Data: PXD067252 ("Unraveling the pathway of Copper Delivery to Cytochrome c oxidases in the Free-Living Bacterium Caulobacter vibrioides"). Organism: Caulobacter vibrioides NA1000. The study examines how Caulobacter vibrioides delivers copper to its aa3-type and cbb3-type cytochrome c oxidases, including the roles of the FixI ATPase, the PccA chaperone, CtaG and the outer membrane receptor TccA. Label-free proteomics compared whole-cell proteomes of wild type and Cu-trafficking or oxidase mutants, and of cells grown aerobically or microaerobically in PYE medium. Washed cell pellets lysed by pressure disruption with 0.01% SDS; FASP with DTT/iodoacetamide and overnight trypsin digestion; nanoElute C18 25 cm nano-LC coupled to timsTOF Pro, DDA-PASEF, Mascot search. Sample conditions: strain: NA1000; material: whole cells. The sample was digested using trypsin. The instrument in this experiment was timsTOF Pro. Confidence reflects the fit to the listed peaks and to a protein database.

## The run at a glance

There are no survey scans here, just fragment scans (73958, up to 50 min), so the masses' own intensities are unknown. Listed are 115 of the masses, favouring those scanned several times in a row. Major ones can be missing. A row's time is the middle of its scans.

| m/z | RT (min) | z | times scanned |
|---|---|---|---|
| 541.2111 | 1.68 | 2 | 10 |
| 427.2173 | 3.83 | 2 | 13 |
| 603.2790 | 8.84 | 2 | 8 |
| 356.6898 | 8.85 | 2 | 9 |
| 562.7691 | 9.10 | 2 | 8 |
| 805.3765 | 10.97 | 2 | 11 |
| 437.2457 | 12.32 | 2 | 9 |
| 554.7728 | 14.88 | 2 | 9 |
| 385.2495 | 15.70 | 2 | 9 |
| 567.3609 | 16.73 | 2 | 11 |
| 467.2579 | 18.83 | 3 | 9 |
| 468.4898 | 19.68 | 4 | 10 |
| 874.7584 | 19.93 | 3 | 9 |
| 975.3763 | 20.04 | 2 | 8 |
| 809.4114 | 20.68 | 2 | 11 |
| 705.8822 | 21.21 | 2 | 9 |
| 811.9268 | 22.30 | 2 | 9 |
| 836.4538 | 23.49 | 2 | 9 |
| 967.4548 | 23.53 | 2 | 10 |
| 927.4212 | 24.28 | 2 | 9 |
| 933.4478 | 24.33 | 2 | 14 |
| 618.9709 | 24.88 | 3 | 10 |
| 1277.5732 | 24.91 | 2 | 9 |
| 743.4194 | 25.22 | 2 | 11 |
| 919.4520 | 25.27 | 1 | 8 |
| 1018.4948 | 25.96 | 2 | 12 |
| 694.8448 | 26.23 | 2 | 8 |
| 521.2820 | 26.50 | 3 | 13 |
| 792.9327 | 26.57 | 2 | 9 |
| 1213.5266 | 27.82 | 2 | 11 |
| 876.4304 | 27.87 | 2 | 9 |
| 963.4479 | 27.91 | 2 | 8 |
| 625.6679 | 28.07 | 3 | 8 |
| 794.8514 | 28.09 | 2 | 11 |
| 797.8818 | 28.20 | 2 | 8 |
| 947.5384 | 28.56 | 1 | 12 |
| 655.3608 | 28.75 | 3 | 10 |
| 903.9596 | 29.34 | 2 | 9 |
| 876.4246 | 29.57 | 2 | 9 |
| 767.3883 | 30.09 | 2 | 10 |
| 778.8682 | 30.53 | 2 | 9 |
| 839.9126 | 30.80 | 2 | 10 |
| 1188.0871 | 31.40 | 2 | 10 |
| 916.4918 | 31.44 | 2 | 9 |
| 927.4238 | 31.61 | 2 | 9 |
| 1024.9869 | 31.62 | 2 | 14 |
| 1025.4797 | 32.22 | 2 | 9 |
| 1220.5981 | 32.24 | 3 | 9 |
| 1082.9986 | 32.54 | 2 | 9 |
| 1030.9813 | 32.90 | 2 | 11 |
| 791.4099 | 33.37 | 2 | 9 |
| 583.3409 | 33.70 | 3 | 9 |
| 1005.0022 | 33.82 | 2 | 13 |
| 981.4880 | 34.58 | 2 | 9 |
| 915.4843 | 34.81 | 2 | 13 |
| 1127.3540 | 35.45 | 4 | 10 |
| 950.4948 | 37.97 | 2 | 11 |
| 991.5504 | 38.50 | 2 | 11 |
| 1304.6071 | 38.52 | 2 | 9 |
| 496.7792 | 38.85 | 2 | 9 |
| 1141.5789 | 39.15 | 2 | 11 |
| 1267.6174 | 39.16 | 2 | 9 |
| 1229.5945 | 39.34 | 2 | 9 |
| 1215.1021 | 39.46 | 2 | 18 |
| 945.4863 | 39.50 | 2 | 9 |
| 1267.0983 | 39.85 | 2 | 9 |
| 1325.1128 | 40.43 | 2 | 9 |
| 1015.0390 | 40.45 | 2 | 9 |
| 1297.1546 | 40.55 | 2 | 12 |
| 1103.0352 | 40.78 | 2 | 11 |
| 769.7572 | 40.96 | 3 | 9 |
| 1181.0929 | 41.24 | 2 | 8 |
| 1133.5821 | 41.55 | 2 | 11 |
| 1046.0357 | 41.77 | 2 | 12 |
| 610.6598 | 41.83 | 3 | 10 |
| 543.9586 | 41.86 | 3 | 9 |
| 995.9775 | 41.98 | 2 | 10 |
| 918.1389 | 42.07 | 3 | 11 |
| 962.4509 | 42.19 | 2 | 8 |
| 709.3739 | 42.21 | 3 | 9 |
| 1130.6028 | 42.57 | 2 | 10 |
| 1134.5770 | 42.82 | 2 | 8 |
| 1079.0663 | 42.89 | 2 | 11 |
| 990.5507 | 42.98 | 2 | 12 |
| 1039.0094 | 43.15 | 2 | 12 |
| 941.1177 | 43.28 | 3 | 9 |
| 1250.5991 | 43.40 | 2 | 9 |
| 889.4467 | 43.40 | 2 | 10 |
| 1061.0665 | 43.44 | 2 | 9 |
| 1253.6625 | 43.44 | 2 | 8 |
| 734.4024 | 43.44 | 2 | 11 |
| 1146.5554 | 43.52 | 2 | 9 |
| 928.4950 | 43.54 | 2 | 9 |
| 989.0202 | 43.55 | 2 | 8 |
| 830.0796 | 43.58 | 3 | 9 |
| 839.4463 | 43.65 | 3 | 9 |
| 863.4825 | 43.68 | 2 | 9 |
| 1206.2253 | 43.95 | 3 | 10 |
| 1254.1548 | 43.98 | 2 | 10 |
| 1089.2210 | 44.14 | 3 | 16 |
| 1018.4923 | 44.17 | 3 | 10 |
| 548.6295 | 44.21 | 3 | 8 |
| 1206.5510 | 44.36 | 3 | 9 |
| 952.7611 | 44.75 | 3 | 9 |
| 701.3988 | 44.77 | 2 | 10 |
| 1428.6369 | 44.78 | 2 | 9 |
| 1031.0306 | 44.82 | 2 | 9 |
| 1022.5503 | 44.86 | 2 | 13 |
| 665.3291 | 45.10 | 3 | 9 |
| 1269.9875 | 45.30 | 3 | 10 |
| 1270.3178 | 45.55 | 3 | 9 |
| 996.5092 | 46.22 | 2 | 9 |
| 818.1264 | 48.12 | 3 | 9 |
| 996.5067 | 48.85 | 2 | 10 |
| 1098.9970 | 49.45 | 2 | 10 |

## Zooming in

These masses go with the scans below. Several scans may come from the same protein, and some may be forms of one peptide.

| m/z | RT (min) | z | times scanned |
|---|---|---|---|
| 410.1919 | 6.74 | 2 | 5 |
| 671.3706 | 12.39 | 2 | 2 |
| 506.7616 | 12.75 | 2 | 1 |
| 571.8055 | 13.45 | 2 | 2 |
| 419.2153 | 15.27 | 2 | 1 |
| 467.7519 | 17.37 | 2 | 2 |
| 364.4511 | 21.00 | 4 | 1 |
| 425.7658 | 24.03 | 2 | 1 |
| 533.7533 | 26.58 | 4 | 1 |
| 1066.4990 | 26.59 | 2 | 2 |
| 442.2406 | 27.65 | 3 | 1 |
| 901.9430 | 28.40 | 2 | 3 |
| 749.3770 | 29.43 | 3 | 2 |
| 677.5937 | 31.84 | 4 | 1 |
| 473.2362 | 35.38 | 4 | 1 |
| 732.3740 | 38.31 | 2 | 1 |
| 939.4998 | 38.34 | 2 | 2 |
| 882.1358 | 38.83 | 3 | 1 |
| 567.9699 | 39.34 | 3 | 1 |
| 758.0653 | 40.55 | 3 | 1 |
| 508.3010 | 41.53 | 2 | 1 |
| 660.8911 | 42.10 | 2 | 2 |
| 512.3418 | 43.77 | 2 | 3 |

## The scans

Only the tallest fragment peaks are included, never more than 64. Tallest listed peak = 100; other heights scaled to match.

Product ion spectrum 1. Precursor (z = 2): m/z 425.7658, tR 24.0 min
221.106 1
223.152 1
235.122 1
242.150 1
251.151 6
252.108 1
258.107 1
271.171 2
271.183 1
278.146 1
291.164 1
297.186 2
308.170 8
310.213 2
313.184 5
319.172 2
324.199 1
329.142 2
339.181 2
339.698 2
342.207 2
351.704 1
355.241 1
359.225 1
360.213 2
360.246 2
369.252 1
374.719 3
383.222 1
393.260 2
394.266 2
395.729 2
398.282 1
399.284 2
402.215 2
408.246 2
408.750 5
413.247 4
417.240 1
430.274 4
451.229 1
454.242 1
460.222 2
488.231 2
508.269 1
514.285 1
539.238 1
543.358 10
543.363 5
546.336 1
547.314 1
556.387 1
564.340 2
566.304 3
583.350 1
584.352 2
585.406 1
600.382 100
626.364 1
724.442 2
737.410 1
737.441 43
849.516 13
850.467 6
Fragment assignments:
430.274: y4
543.363: y5 +L
600.382: y6 +G
737.441: y7 +H
251.151: b2 +IH
308.170: b3 +G
271.171: y2-17
342.207: y3-17
413.247: y4-17
583.350: y6-17
223.152: a2
242.150: int(GLA)
369.252: int(LAAL)
Likeliest peptide: IHGLAALR
P(correct): 0.98

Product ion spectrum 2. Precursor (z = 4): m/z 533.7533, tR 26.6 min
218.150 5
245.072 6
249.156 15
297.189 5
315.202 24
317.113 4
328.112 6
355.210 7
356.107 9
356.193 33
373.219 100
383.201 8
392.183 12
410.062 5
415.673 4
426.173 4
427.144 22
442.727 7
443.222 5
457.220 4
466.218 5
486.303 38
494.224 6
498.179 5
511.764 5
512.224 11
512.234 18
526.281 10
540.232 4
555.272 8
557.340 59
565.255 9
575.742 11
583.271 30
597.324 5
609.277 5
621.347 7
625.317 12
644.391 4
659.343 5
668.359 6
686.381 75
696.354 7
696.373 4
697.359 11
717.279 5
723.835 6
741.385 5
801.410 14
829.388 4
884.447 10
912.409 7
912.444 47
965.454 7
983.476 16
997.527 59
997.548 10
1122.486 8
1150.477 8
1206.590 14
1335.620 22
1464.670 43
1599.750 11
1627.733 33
Fragment assignments:
218.150: y2 +AK
315.202: y3 +P
1206.590: y11
1335.620: y12 +E
1464.670: y13 +E
1627.733: y14 +Y
392.183: b3 +YLD
723.835: y13-18^2+
249.156: a2
Likeliest peptide: YLDLYEEDGREEPAHPAK
P(correct): 0.90

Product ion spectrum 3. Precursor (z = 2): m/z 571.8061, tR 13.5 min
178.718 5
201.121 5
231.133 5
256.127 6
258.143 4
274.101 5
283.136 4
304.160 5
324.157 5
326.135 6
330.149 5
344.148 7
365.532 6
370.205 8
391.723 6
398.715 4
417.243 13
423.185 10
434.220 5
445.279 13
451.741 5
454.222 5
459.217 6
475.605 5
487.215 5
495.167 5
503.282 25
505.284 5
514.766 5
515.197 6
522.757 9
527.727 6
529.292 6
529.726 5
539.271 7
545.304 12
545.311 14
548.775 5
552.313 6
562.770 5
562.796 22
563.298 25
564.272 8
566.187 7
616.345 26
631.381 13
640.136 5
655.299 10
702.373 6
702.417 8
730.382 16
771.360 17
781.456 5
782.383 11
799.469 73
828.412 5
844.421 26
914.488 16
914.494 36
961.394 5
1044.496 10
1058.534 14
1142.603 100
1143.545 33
Fragment assignments:
503.282: y5
631.381: y6 +K
702.417: y7 +A
799.469: y8 +P
914.494: y9 +D
344.148: b3 +EVD
231.133: y2-17
781.456: y8-18
391.723: y8-17^2+
326.135: b3-18
423.185: b4-18
201.121: a2
562.796: precursor-18^2+
563.298: precursor-17^2+
1142.603: precursor
552.313: int(PAKPSA)
Likeliest peptide: EVDPAKPSATK
P(correct): 0.99

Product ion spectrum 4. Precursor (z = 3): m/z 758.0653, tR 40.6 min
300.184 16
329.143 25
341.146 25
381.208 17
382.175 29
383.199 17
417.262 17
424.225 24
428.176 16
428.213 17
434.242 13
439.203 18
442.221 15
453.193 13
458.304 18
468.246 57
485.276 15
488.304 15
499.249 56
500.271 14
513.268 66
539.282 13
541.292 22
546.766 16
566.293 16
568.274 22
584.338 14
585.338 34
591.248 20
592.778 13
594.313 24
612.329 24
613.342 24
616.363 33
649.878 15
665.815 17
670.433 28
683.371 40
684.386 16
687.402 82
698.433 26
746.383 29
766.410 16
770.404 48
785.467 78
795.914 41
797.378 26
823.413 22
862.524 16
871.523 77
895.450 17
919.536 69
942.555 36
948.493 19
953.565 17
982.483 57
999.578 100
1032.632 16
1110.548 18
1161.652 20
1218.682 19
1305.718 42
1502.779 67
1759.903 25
Fragment assignments:
488.304: y4
616.363: y5 +Q
687.402: y6 +A
871.523: y8 +LA
942.555: y9 +A
999.578: y10 +G
1502.779: y14
1759.903: y17 +VAS
513.268: b6
612.329: b7 +V
683.371: b8 +A
770.404: b9 +S
982.483: b11 +PD
1110.548: b12 +Q
584.338: a7
329.143: int(AQE)
341.146: int(PDQ)
428.176: int(SPDQ)
428.213: int(AQEV)
Likeliest peptide: ALEAGAVASPDQYGALAAQEVLK
P(correct): 0.99

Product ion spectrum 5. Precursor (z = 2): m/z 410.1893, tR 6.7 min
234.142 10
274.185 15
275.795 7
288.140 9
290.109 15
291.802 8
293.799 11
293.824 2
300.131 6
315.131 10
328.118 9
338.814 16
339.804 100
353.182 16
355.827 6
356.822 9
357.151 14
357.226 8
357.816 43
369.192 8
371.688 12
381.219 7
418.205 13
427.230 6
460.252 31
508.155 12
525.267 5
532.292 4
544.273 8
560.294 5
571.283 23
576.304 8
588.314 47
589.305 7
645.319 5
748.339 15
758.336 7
Fragment assignments:
274.185: y2 +VR
460.252: y4 +GE
588.314: y5 +Q
748.339: y6 +C[Carbamidomethyl]
571.283: y5-17
315.131: int(QGE)
Likeliest peptide: AC[Carbamidomethyl]QGEVR
P(correct): 0.90

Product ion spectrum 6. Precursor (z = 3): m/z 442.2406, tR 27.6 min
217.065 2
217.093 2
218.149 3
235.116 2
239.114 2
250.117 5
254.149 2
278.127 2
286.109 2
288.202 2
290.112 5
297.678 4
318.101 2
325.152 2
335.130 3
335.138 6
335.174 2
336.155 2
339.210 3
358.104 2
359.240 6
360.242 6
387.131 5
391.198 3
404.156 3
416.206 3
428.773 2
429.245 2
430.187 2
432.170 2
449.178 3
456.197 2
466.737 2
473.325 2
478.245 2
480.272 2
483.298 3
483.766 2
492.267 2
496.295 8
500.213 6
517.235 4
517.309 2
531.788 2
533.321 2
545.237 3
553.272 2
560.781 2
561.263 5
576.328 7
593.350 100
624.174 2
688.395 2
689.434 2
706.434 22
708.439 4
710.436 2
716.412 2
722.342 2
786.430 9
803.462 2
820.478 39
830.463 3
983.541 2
Fragment assignments:
288.202: y2 +IR
359.240: y3 +A
496.295: y4 +H
593.350: y5 +P
706.434: y6 +L
820.478: y7 +N
983.541: y8 +Y
492.267: y8^2+
576.328: y5-17
483.766: y8-17^2+
325.152: b4-17
235.116: int(PH)
391.198: int(YNL)
449.178: int(GNYN)
Likeliest peptide: AVGNYNLPHAIR
P(correct): 0.99

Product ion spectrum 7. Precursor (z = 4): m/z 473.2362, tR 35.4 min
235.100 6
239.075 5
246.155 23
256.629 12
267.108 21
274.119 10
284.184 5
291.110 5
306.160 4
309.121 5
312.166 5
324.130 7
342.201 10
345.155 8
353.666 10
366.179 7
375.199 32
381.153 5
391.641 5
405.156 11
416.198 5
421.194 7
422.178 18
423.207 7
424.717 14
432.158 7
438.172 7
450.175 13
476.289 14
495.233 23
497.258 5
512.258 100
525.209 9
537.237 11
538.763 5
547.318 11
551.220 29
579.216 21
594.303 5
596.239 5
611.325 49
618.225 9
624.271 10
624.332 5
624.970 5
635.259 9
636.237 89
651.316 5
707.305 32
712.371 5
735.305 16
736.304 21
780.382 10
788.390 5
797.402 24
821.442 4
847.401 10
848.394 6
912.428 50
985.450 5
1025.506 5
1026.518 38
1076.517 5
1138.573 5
Fragment assignments:
246.155: y2 +AR
375.199: y3 +E
512.258: y4 +H
256.629: y4^2+
611.325: y5 +V
797.402: y6 +W
912.428: y7 +D
1025.506: y8 +I
712.371: y12^2+
596.239: b5
495.233: y4-17
594.303: y5-17
780.382: y6-17
450.175: b4-17
579.216: b5-17
635.259: b6-18
636.237: b6-17
735.305: b7-17
847.401: b8-18
848.394: b8-17
267.108: int(HE)
324.130: int(HEG)
342.201: int(LID)
366.179: int(VHE)
381.153: int(NHE)
438.172: int(NHEG)
Likeliest peptide: QSNHEGVLIDWVHEAR
P(correct): 0.99

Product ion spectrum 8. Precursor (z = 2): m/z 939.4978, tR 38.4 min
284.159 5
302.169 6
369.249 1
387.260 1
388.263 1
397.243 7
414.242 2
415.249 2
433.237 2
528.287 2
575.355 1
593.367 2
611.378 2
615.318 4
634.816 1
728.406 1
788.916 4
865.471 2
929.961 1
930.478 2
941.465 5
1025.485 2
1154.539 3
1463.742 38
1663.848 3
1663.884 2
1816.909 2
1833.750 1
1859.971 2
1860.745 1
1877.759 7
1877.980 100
Fragment assignments:
414.242: y4
528.287: y5 +N
615.318: y6 +S
728.406: y7 +L
865.471: y8 +H
433.237: y8^2+
1025.485: y9 +C[Carbamidomethyl]
1154.539: y10 +E
1463.742: y13 +PVI
788.916: y14^2+ +I
1663.848: y15 +S
302.169: b3 +TLS
415.249: b4 +I
611.378: b6 +PV
284.159: b3-18
397.243: b4-18
593.367: b6-18
387.260: a4
930.478: precursor-18^2+
1877.980: precursor
Likeliest peptide: TLSIPVIEC[Carbamidomethyl]HLSNPAAR
P(correct): 0.65
Other contenders: TLSLPVIEC[Carbamidomethyl]HLSNPAAR (0.35)
I/L variants: identical fragment masses.

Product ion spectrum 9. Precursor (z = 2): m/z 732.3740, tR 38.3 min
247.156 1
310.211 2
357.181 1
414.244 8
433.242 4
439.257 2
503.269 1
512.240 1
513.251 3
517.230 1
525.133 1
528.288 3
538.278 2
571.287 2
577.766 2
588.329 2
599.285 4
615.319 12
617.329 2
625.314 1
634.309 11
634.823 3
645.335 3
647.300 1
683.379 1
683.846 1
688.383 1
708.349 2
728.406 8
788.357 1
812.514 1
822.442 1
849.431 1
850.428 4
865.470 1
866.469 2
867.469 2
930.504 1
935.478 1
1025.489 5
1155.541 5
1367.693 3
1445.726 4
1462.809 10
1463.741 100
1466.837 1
Fragment assignments:
414.244: y4
528.288: y5 +N
615.319: y6 +S
728.406: y7 +L
865.470: y8 +H
433.242: y8^2+
1025.489: y9 +C[Carbamidomethyl]
513.251: y9^2+
577.766: y10^2+ +E
634.309: y11^2+ +I
683.846: y12^2+ +V
310.211: b3 +PVI
439.257: b4 +E
599.285: b5 +C[Carbamidomethyl]
849.431: b7 +HL
625.314: y11-18^2+
571.287: a5
1463.741: precursor
Likeliest peptide: PVIEC[Carbamidomethyl]HLSNPAAR
P(correct): 0.99

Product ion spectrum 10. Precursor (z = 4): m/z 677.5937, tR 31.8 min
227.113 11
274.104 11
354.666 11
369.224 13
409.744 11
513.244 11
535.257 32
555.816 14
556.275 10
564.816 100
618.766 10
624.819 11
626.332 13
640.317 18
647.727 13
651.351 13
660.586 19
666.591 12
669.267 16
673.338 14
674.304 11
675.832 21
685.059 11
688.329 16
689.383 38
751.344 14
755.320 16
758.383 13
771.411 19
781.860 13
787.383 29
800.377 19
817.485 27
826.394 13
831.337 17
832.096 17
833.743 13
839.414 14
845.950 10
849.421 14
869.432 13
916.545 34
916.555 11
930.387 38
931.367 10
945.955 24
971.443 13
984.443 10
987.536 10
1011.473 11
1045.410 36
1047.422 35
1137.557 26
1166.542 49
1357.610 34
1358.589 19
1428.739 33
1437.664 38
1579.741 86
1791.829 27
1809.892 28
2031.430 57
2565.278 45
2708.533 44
Fragment assignments:
689.383: y7
817.485: y8 +K
916.545: y9 +V
564.816: y11^2+ +PD
1428.739: y14 +AND
771.411: y15^2+ +I
832.096: y24^3+
2565.278: y25 +A
758.383: b8
1166.542: b12
640.317: b13^2+ +I
675.832: b14^2+ +A
1579.741: b16 +ND
1791.829: b18 +PD
945.955: b19^2+ +V
555.816: y11-18^2+
781.860: b16-17^2+
673.338: precursor-17^4+
274.104: int(ASD)
Likeliest peptide: AAASDVKDAAHEIANDPDVKEAGTAIK
P(correct): 0.90

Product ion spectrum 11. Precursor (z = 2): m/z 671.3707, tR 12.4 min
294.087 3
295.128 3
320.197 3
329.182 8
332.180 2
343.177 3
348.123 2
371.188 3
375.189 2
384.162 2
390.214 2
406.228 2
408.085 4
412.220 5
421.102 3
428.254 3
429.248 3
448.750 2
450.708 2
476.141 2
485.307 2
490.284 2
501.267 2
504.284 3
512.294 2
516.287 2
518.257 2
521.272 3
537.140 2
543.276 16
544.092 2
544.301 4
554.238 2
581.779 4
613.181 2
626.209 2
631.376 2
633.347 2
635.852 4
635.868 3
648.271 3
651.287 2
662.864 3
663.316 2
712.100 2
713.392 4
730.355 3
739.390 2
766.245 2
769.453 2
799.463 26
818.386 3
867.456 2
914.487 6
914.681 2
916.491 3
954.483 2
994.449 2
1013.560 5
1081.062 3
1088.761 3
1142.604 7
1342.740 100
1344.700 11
Relative to scan 3, this peptide measures about 199.13 Da heavier. Recurring here: that scan's y6, y8 and y9. Moved by the same mass: that scan's b3 to 543.276 (b5 here).
Fragment assignments:
406.228: y4
631.376: y6 +KP
799.463: y8 +PA
914.487: y9 +D
1013.560: y10 +V
1142.604: y11 +E
635.852: y12^2+ +K
329.182: b3 +AKE
428.254: b4 +V
543.276: b5 +D
662.864: precursor-17^2+
412.220: int(DPAK)
Likeliest peptide: AKEVDPAKPSATK
P(correct): 0.99

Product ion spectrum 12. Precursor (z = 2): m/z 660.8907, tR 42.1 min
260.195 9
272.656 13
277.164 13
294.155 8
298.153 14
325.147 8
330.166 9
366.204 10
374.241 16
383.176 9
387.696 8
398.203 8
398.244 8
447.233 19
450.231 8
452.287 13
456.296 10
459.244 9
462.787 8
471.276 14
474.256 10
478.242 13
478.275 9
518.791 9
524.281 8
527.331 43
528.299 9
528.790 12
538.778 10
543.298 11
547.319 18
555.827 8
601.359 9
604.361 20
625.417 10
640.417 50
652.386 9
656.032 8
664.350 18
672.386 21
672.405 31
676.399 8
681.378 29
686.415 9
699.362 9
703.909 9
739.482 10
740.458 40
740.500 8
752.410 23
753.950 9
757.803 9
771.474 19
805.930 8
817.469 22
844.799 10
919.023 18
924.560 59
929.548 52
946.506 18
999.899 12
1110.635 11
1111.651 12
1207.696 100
Fragment assignments:
456.296: y4
527.331: y5 +A
640.417: y6 +L
739.482: y7 +V
924.560: y9 +GQ
462.787: y9^2+
1110.635: y10 +W
555.827: y10^2+
1207.696: y11 +P
604.361: y11^2+
681.378: b6
547.319: y10-17^2+
664.350: b6-17
652.386: precursor-17^2+
398.244: int(GQVL)
Likeliest peptide: LPWGQVLAPAIR
P(correct): 0.99
Looks chimeric with: FTTGAVGHALVASVAQVNLK (3+), giving y3 374.241, y6 672.405, y7 771.474, y9 929.548

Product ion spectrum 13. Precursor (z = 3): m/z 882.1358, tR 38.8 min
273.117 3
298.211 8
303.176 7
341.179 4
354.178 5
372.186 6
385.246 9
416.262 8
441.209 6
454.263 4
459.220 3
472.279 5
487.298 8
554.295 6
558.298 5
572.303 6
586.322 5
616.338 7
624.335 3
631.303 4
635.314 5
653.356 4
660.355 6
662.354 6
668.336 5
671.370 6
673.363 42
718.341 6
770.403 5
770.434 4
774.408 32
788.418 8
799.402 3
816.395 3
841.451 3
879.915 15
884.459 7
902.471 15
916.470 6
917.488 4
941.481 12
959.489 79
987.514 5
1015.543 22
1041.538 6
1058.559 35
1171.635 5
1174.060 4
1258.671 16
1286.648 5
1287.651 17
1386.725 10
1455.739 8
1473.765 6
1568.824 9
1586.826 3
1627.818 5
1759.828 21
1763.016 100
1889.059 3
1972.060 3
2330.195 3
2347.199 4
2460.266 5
Fragment assignments:
303.176: y2 +QR
416.262: y3 +L
487.298: y4 +A
616.338: y5 +E
673.363: y6 +G
774.408: y7 +T
902.471: y8 +Q
959.489: y9 +G
1058.559: y10 +V
1171.635: y11 +L
586.322: y11^2+
1258.671: y12 +S
2347.199: y23
2460.266: y24 +I
298.211: b3 +ALI
385.246: b4 +S
472.279: b5 +S
660.355: b7 +ST
788.418: b8 +Q
916.470: b9 +Q
1015.543: b10 +V
1287.651: b13 +SQG
1386.725: b14 +V
1473.765: b15 +S
1586.826: b16 +L
1972.060: b20
884.459: y8-18
941.481: y9-18
1041.538: y10-17
2330.195: y23-17
454.263: b5-18
770.403: b8-18
1455.739: b15-18
1568.824: b16-18
273.117: int(SQG)
372.186: int(VSQG)
Likeliest peptide: ALISSSTQQVSQGVSLVGQTGEALQR
P(correct): 0.99

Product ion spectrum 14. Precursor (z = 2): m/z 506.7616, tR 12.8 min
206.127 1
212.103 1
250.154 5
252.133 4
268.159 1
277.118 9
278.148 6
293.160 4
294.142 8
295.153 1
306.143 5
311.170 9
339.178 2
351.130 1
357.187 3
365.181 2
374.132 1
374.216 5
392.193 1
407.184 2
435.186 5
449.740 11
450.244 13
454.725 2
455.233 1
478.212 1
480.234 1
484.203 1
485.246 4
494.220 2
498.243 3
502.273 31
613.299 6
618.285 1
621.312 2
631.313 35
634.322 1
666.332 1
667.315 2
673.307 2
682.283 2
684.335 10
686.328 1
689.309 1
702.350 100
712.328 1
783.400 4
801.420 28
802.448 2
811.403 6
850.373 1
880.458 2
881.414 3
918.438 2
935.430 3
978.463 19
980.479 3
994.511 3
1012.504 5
Fragment assignments:
374.216: y3 +QAR
502.273: y4 +Q
631.313: y5 +E
702.350: y6 +A
801.420: y7 +V
449.740: y8^2+ +P
212.103: b2 +NP
311.170: b3 +V
357.187: y3-17
485.246: y4-17
613.299: y5-18
684.335: y6-18
783.400: y7-18
880.458: y8-18
293.160: b3-18
294.142: b3-17
365.181: b4-17
494.220: b5-17
498.243: precursor-17^2+
Likeliest peptide: NPVAEQQAR
P(correct): 0.99

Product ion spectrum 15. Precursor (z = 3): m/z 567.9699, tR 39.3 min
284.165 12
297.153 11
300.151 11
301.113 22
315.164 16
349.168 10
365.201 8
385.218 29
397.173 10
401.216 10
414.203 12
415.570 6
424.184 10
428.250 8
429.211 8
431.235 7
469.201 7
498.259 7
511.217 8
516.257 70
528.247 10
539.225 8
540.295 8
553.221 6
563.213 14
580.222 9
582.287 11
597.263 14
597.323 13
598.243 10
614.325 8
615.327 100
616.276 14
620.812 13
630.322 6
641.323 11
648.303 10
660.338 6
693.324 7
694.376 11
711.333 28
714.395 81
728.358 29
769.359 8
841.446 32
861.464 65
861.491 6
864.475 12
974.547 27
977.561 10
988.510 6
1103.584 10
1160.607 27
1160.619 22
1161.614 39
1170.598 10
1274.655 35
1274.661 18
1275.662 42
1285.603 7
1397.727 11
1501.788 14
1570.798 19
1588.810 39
Fragment assignments:
385.218: y3 +THK
516.257: y4 +M
615.327: y5 +V
714.395: y6 +V
861.464: y7 +F
431.235: y7^2+
974.547: y8 +L
1103.584: y9 +E
1160.619: y10 +G
1274.655: y11 +N
694.376: y12^2+ +I
1501.788: y13 +N
1588.810: y14 +S
315.164: b3 +ISN
428.250: b4 +I
728.358: b7 +NGE
841.446: b8 +L
988.510: b9 +F
597.323: y5-18
1570.798: y14-18
297.153: b3-18
582.287: b6-17
711.333: b7-17
301.113: int(NGE)
429.211: int(SNIN)
1275.662: y11 isotope
Likeliest peptide: ISNINGELFVVMTHK
P(correct): 0.99

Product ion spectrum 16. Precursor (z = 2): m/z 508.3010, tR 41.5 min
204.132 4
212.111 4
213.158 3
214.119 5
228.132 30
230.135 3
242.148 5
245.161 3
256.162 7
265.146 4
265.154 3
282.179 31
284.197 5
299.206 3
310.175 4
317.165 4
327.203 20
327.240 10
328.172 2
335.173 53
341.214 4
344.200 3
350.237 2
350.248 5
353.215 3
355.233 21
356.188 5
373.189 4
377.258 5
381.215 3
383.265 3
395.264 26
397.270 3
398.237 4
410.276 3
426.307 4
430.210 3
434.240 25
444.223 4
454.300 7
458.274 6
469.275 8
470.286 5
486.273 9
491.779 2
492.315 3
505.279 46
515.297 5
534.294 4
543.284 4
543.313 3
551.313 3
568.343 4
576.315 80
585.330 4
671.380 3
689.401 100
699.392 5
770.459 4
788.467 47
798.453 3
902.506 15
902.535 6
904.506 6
Fragment assignments: none
Likeliest peptide: unknown

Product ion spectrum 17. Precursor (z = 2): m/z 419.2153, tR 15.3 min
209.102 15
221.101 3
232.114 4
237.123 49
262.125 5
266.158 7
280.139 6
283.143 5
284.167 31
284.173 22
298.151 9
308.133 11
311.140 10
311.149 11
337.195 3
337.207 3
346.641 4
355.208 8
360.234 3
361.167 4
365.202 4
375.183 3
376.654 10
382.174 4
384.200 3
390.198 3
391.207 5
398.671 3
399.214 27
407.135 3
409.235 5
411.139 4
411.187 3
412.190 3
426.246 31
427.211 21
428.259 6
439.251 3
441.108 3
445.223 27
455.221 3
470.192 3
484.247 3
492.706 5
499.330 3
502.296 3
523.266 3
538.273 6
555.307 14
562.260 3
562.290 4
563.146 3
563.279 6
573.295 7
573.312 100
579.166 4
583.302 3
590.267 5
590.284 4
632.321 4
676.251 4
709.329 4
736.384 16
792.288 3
Fragment assignments:
284.173: y2 +HK
355.208: y3 +A
426.246: y4 +A
573.312: y5 +F
736.384: y6 +Y
412.190: b3 +TYF
237.123: a2
280.139: int(AAH)
382.174: int(YFA)
427.211: int(FAAH)
Likeliest peptide: TYFAAHK
P(correct): 0.99

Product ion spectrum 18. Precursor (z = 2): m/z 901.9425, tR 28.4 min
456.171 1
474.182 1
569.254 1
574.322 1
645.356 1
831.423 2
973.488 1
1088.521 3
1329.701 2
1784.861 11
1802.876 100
Fragment assignments:
574.322: y5
645.356: y6 +A
831.423: y8 +GE
973.488: y10 +AA
1088.521: y11 +D
1329.701: y13 +LK
474.182: b5
456.171: b5-18
569.254: b6-18
1802.876: precursor
Likeliest peptide: ETGADLKDAAGEAGQELK
P(correct): 0.90

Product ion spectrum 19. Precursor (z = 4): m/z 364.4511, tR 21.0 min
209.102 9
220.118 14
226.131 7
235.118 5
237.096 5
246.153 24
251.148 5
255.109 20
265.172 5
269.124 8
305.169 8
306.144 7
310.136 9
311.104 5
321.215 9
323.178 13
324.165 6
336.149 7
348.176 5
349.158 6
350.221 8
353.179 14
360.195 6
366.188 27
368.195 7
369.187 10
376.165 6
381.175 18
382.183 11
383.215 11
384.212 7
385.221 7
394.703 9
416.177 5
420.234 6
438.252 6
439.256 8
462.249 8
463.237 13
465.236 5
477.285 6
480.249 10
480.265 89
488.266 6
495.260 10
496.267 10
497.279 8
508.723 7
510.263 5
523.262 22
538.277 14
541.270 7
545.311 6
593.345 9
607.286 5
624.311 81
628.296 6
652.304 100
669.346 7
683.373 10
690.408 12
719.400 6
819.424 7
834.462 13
Fragment assignments:
246.153: y2 +AR
383.215: y3 +H
480.265: y4 +P
593.345: y5 +L
690.408: y6 +P
385.221: b3 +LDR
488.266: b9^2+
366.188: y3-17
463.237: y4-17
368.195: b3-17
360.195: precursor-17^4+
369.187: int(DRP)
381.175: int(PPGE)
Likeliest peptide: LDRPPGEPLPHAR
P(correct): 0.99

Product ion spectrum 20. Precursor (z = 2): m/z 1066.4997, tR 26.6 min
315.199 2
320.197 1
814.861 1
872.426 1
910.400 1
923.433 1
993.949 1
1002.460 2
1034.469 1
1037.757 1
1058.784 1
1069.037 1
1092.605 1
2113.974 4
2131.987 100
Fragment assignments:
315.199: y3 +PAK
2131.987: precursor
Likeliest peptide: YLDLYEEDGREEPAHPAK
P(correct): 0.60

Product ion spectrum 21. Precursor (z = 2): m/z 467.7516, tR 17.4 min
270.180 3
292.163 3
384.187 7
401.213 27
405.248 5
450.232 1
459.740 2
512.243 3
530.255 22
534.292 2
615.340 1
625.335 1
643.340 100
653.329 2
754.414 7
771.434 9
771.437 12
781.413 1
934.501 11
Fragment assignments:
401.213: y3 +PER
530.255: y4 +E
643.340: y5 +L
771.437: y6 +K
292.163: b2 +YK
405.248: b3 +L
534.292: b4 +E
384.187: y3-17
512.243: y4-18
625.335: y5-18
754.414: y6-17
934.501: precursor
Likeliest peptide: YKLEPER
P(correct): 0.99

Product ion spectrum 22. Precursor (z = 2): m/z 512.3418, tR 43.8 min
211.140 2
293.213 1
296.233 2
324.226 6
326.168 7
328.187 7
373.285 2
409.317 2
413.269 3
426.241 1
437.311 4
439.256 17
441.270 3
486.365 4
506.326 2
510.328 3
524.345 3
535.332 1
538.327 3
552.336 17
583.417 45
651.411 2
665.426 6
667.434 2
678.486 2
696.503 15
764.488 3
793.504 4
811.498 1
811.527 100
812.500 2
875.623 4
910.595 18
Fragment assignments:
373.285: y3 +IIK
486.365: y4 +L
583.417: y5 +P
696.503: y6 +L
811.527: y7 +D
910.595: y8 +V
328.187: b3 +LVD
441.270: b4 +L
538.327: b5 +P
651.411: b6 +L
764.488: b7 +I
793.504: y7-18
510.328: a5
324.226: int(LPL)
326.168: int(DLP)
437.311: int(LPLI)
439.256: int(DLPL)
Likeliest peptide: LVDLPLIIK
P(correct): 0.99

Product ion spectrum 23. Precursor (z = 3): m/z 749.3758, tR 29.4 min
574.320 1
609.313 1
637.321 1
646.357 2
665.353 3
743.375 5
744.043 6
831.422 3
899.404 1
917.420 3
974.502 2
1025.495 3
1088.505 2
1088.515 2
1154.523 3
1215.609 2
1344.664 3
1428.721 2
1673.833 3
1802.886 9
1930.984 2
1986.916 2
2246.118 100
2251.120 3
Against scan 18, this peptide measures about 443.24 Da heavier. Recurring here: that scan's y5, y8 and y11. Moved by the same mass: that scan's b5 to 917.420 (b9 here).
Fragment assignments:
574.320: y5
831.422: y8 +GEA
1088.515: y11 +DAA
665.353: y13^2+ +LK
1673.833: y17
1802.886: y18 +E
1930.984: y19 +K
917.420: b9
637.321: b12^2+ +LKD
1344.664: b13 +A
1986.916: b20
899.404: b9-18
743.375: precursor-18^3+
2246.118: precursor
Likeliest peptide: ESVKETGADLKDAAGEAGQELK
P(correct): 0.90

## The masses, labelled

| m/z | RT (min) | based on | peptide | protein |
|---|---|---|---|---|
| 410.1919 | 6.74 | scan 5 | AC[Carbamidomethyl]QGEVR | hisC1 |
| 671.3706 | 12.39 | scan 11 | AKEVDPAKPSATK | Glutathione hydrolase proenzyme (A0A0H3C2R7) |
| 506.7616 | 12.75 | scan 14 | NPVAEQQAR | mcpA |
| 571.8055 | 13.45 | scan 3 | EVDPAKPSATK | Glutathione hydrolase proenzyme (A0A0H3C2R7) |
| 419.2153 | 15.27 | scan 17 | TYFAAHK | Glutathione hydrolase proenzyme (A0A0H3C2R7) |
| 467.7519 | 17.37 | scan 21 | YKLEPER | hisC1 |
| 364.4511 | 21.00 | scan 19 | LDRPPGEPLPHAR | TetR-family transcriptional regulator (A0A0H3C7V1) |
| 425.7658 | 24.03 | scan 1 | IHGLAALR | hisC1 |
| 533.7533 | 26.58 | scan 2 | YLDLYEEDGREEPAHPAK | DUF2199 domain-containing protein (A0A0H3CBZ4) |
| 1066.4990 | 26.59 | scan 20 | YLDLYEEDGREEPAHPAK (uncertain) | DUF2199 domain-containing protein (A0A0H3CBZ4), if the peptide is right |
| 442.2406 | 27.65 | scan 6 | AVGNYNLPHAIR | hisC1 |
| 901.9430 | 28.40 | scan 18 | ETGADLKDAAGEAGQELK | Conserved cell surface protein (A0A0H3C471) |
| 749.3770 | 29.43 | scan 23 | ESVKETGADLKDAAGEAGQELK | Conserved cell surface protein (A0A0H3C471) |
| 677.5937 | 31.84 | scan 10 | AAASDVKDAAHEIANDPDVKEAGTAIK | Conserved cell surface protein (A0A0H3C471) |
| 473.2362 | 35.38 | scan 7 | QSNHEGVLIDWVHEAR | aroQ |
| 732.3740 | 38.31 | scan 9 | PVIEC[Carbamidomethyl]HLSNPAAR | aroQ |
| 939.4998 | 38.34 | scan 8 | TLSIPVIEC[Carbamidomethyl]HLSNPAAR (I or L uncertain) | aroQ |
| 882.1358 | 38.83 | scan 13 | ALISSSTQQVSQGVSLVGQTGEALQR | mcpA |
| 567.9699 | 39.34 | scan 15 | ISNINGELFVVMTHK | mcpA |
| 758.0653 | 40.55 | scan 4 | ALEAGAVASPDQYGALAAQEVLK | Glutathione hydrolase proenzyme (A0A0H3C2R7) |
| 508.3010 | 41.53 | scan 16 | unknown | - |
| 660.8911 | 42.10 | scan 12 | LPWGQVLAPAIR | Glutathione hydrolase proenzyme (A0A0H3C2R7) |
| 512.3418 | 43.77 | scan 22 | LVDLPLIIK | mcpA |

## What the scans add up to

- Scans 1, 5, 6 and 21: 4 peptides of Histidinol-phosphate aminotransferase 1 (hisC1, Q9A671). These scans cover residues 71-77, 118-124, 217-224 and 326-337 of its 359 residues.
- Scans 3, 4, 11, 12 and 17: 5 peptides of Glutathione hydrolase proenzyme (CCNA_00103, A0A0H3C2R7). These scans cover residues 35-57, 153-164, 195-201 and 352-364 of its 565 residues.
- Scans 7, 8 and 9: 3 peptides of 3-dehydroquinate dehydratase (aroQ, B8GWN2). These scans cover residues 51-66 and 92-108 of its 146 residues.
- Scans 10, 18 and 23: 3 peptides of Conserved cell surface protein (CCNA_00282, A0A0H3C471). These scans cover residues 36-84 of its 110 residues.
- Scans 13, 14, 15 and 22: 4 peptides of Chemoreceptor McpA (mcpA, Q00986). These scans cover residues 6-14, 65-79, 500-525 and 621-629 of its 657 residues.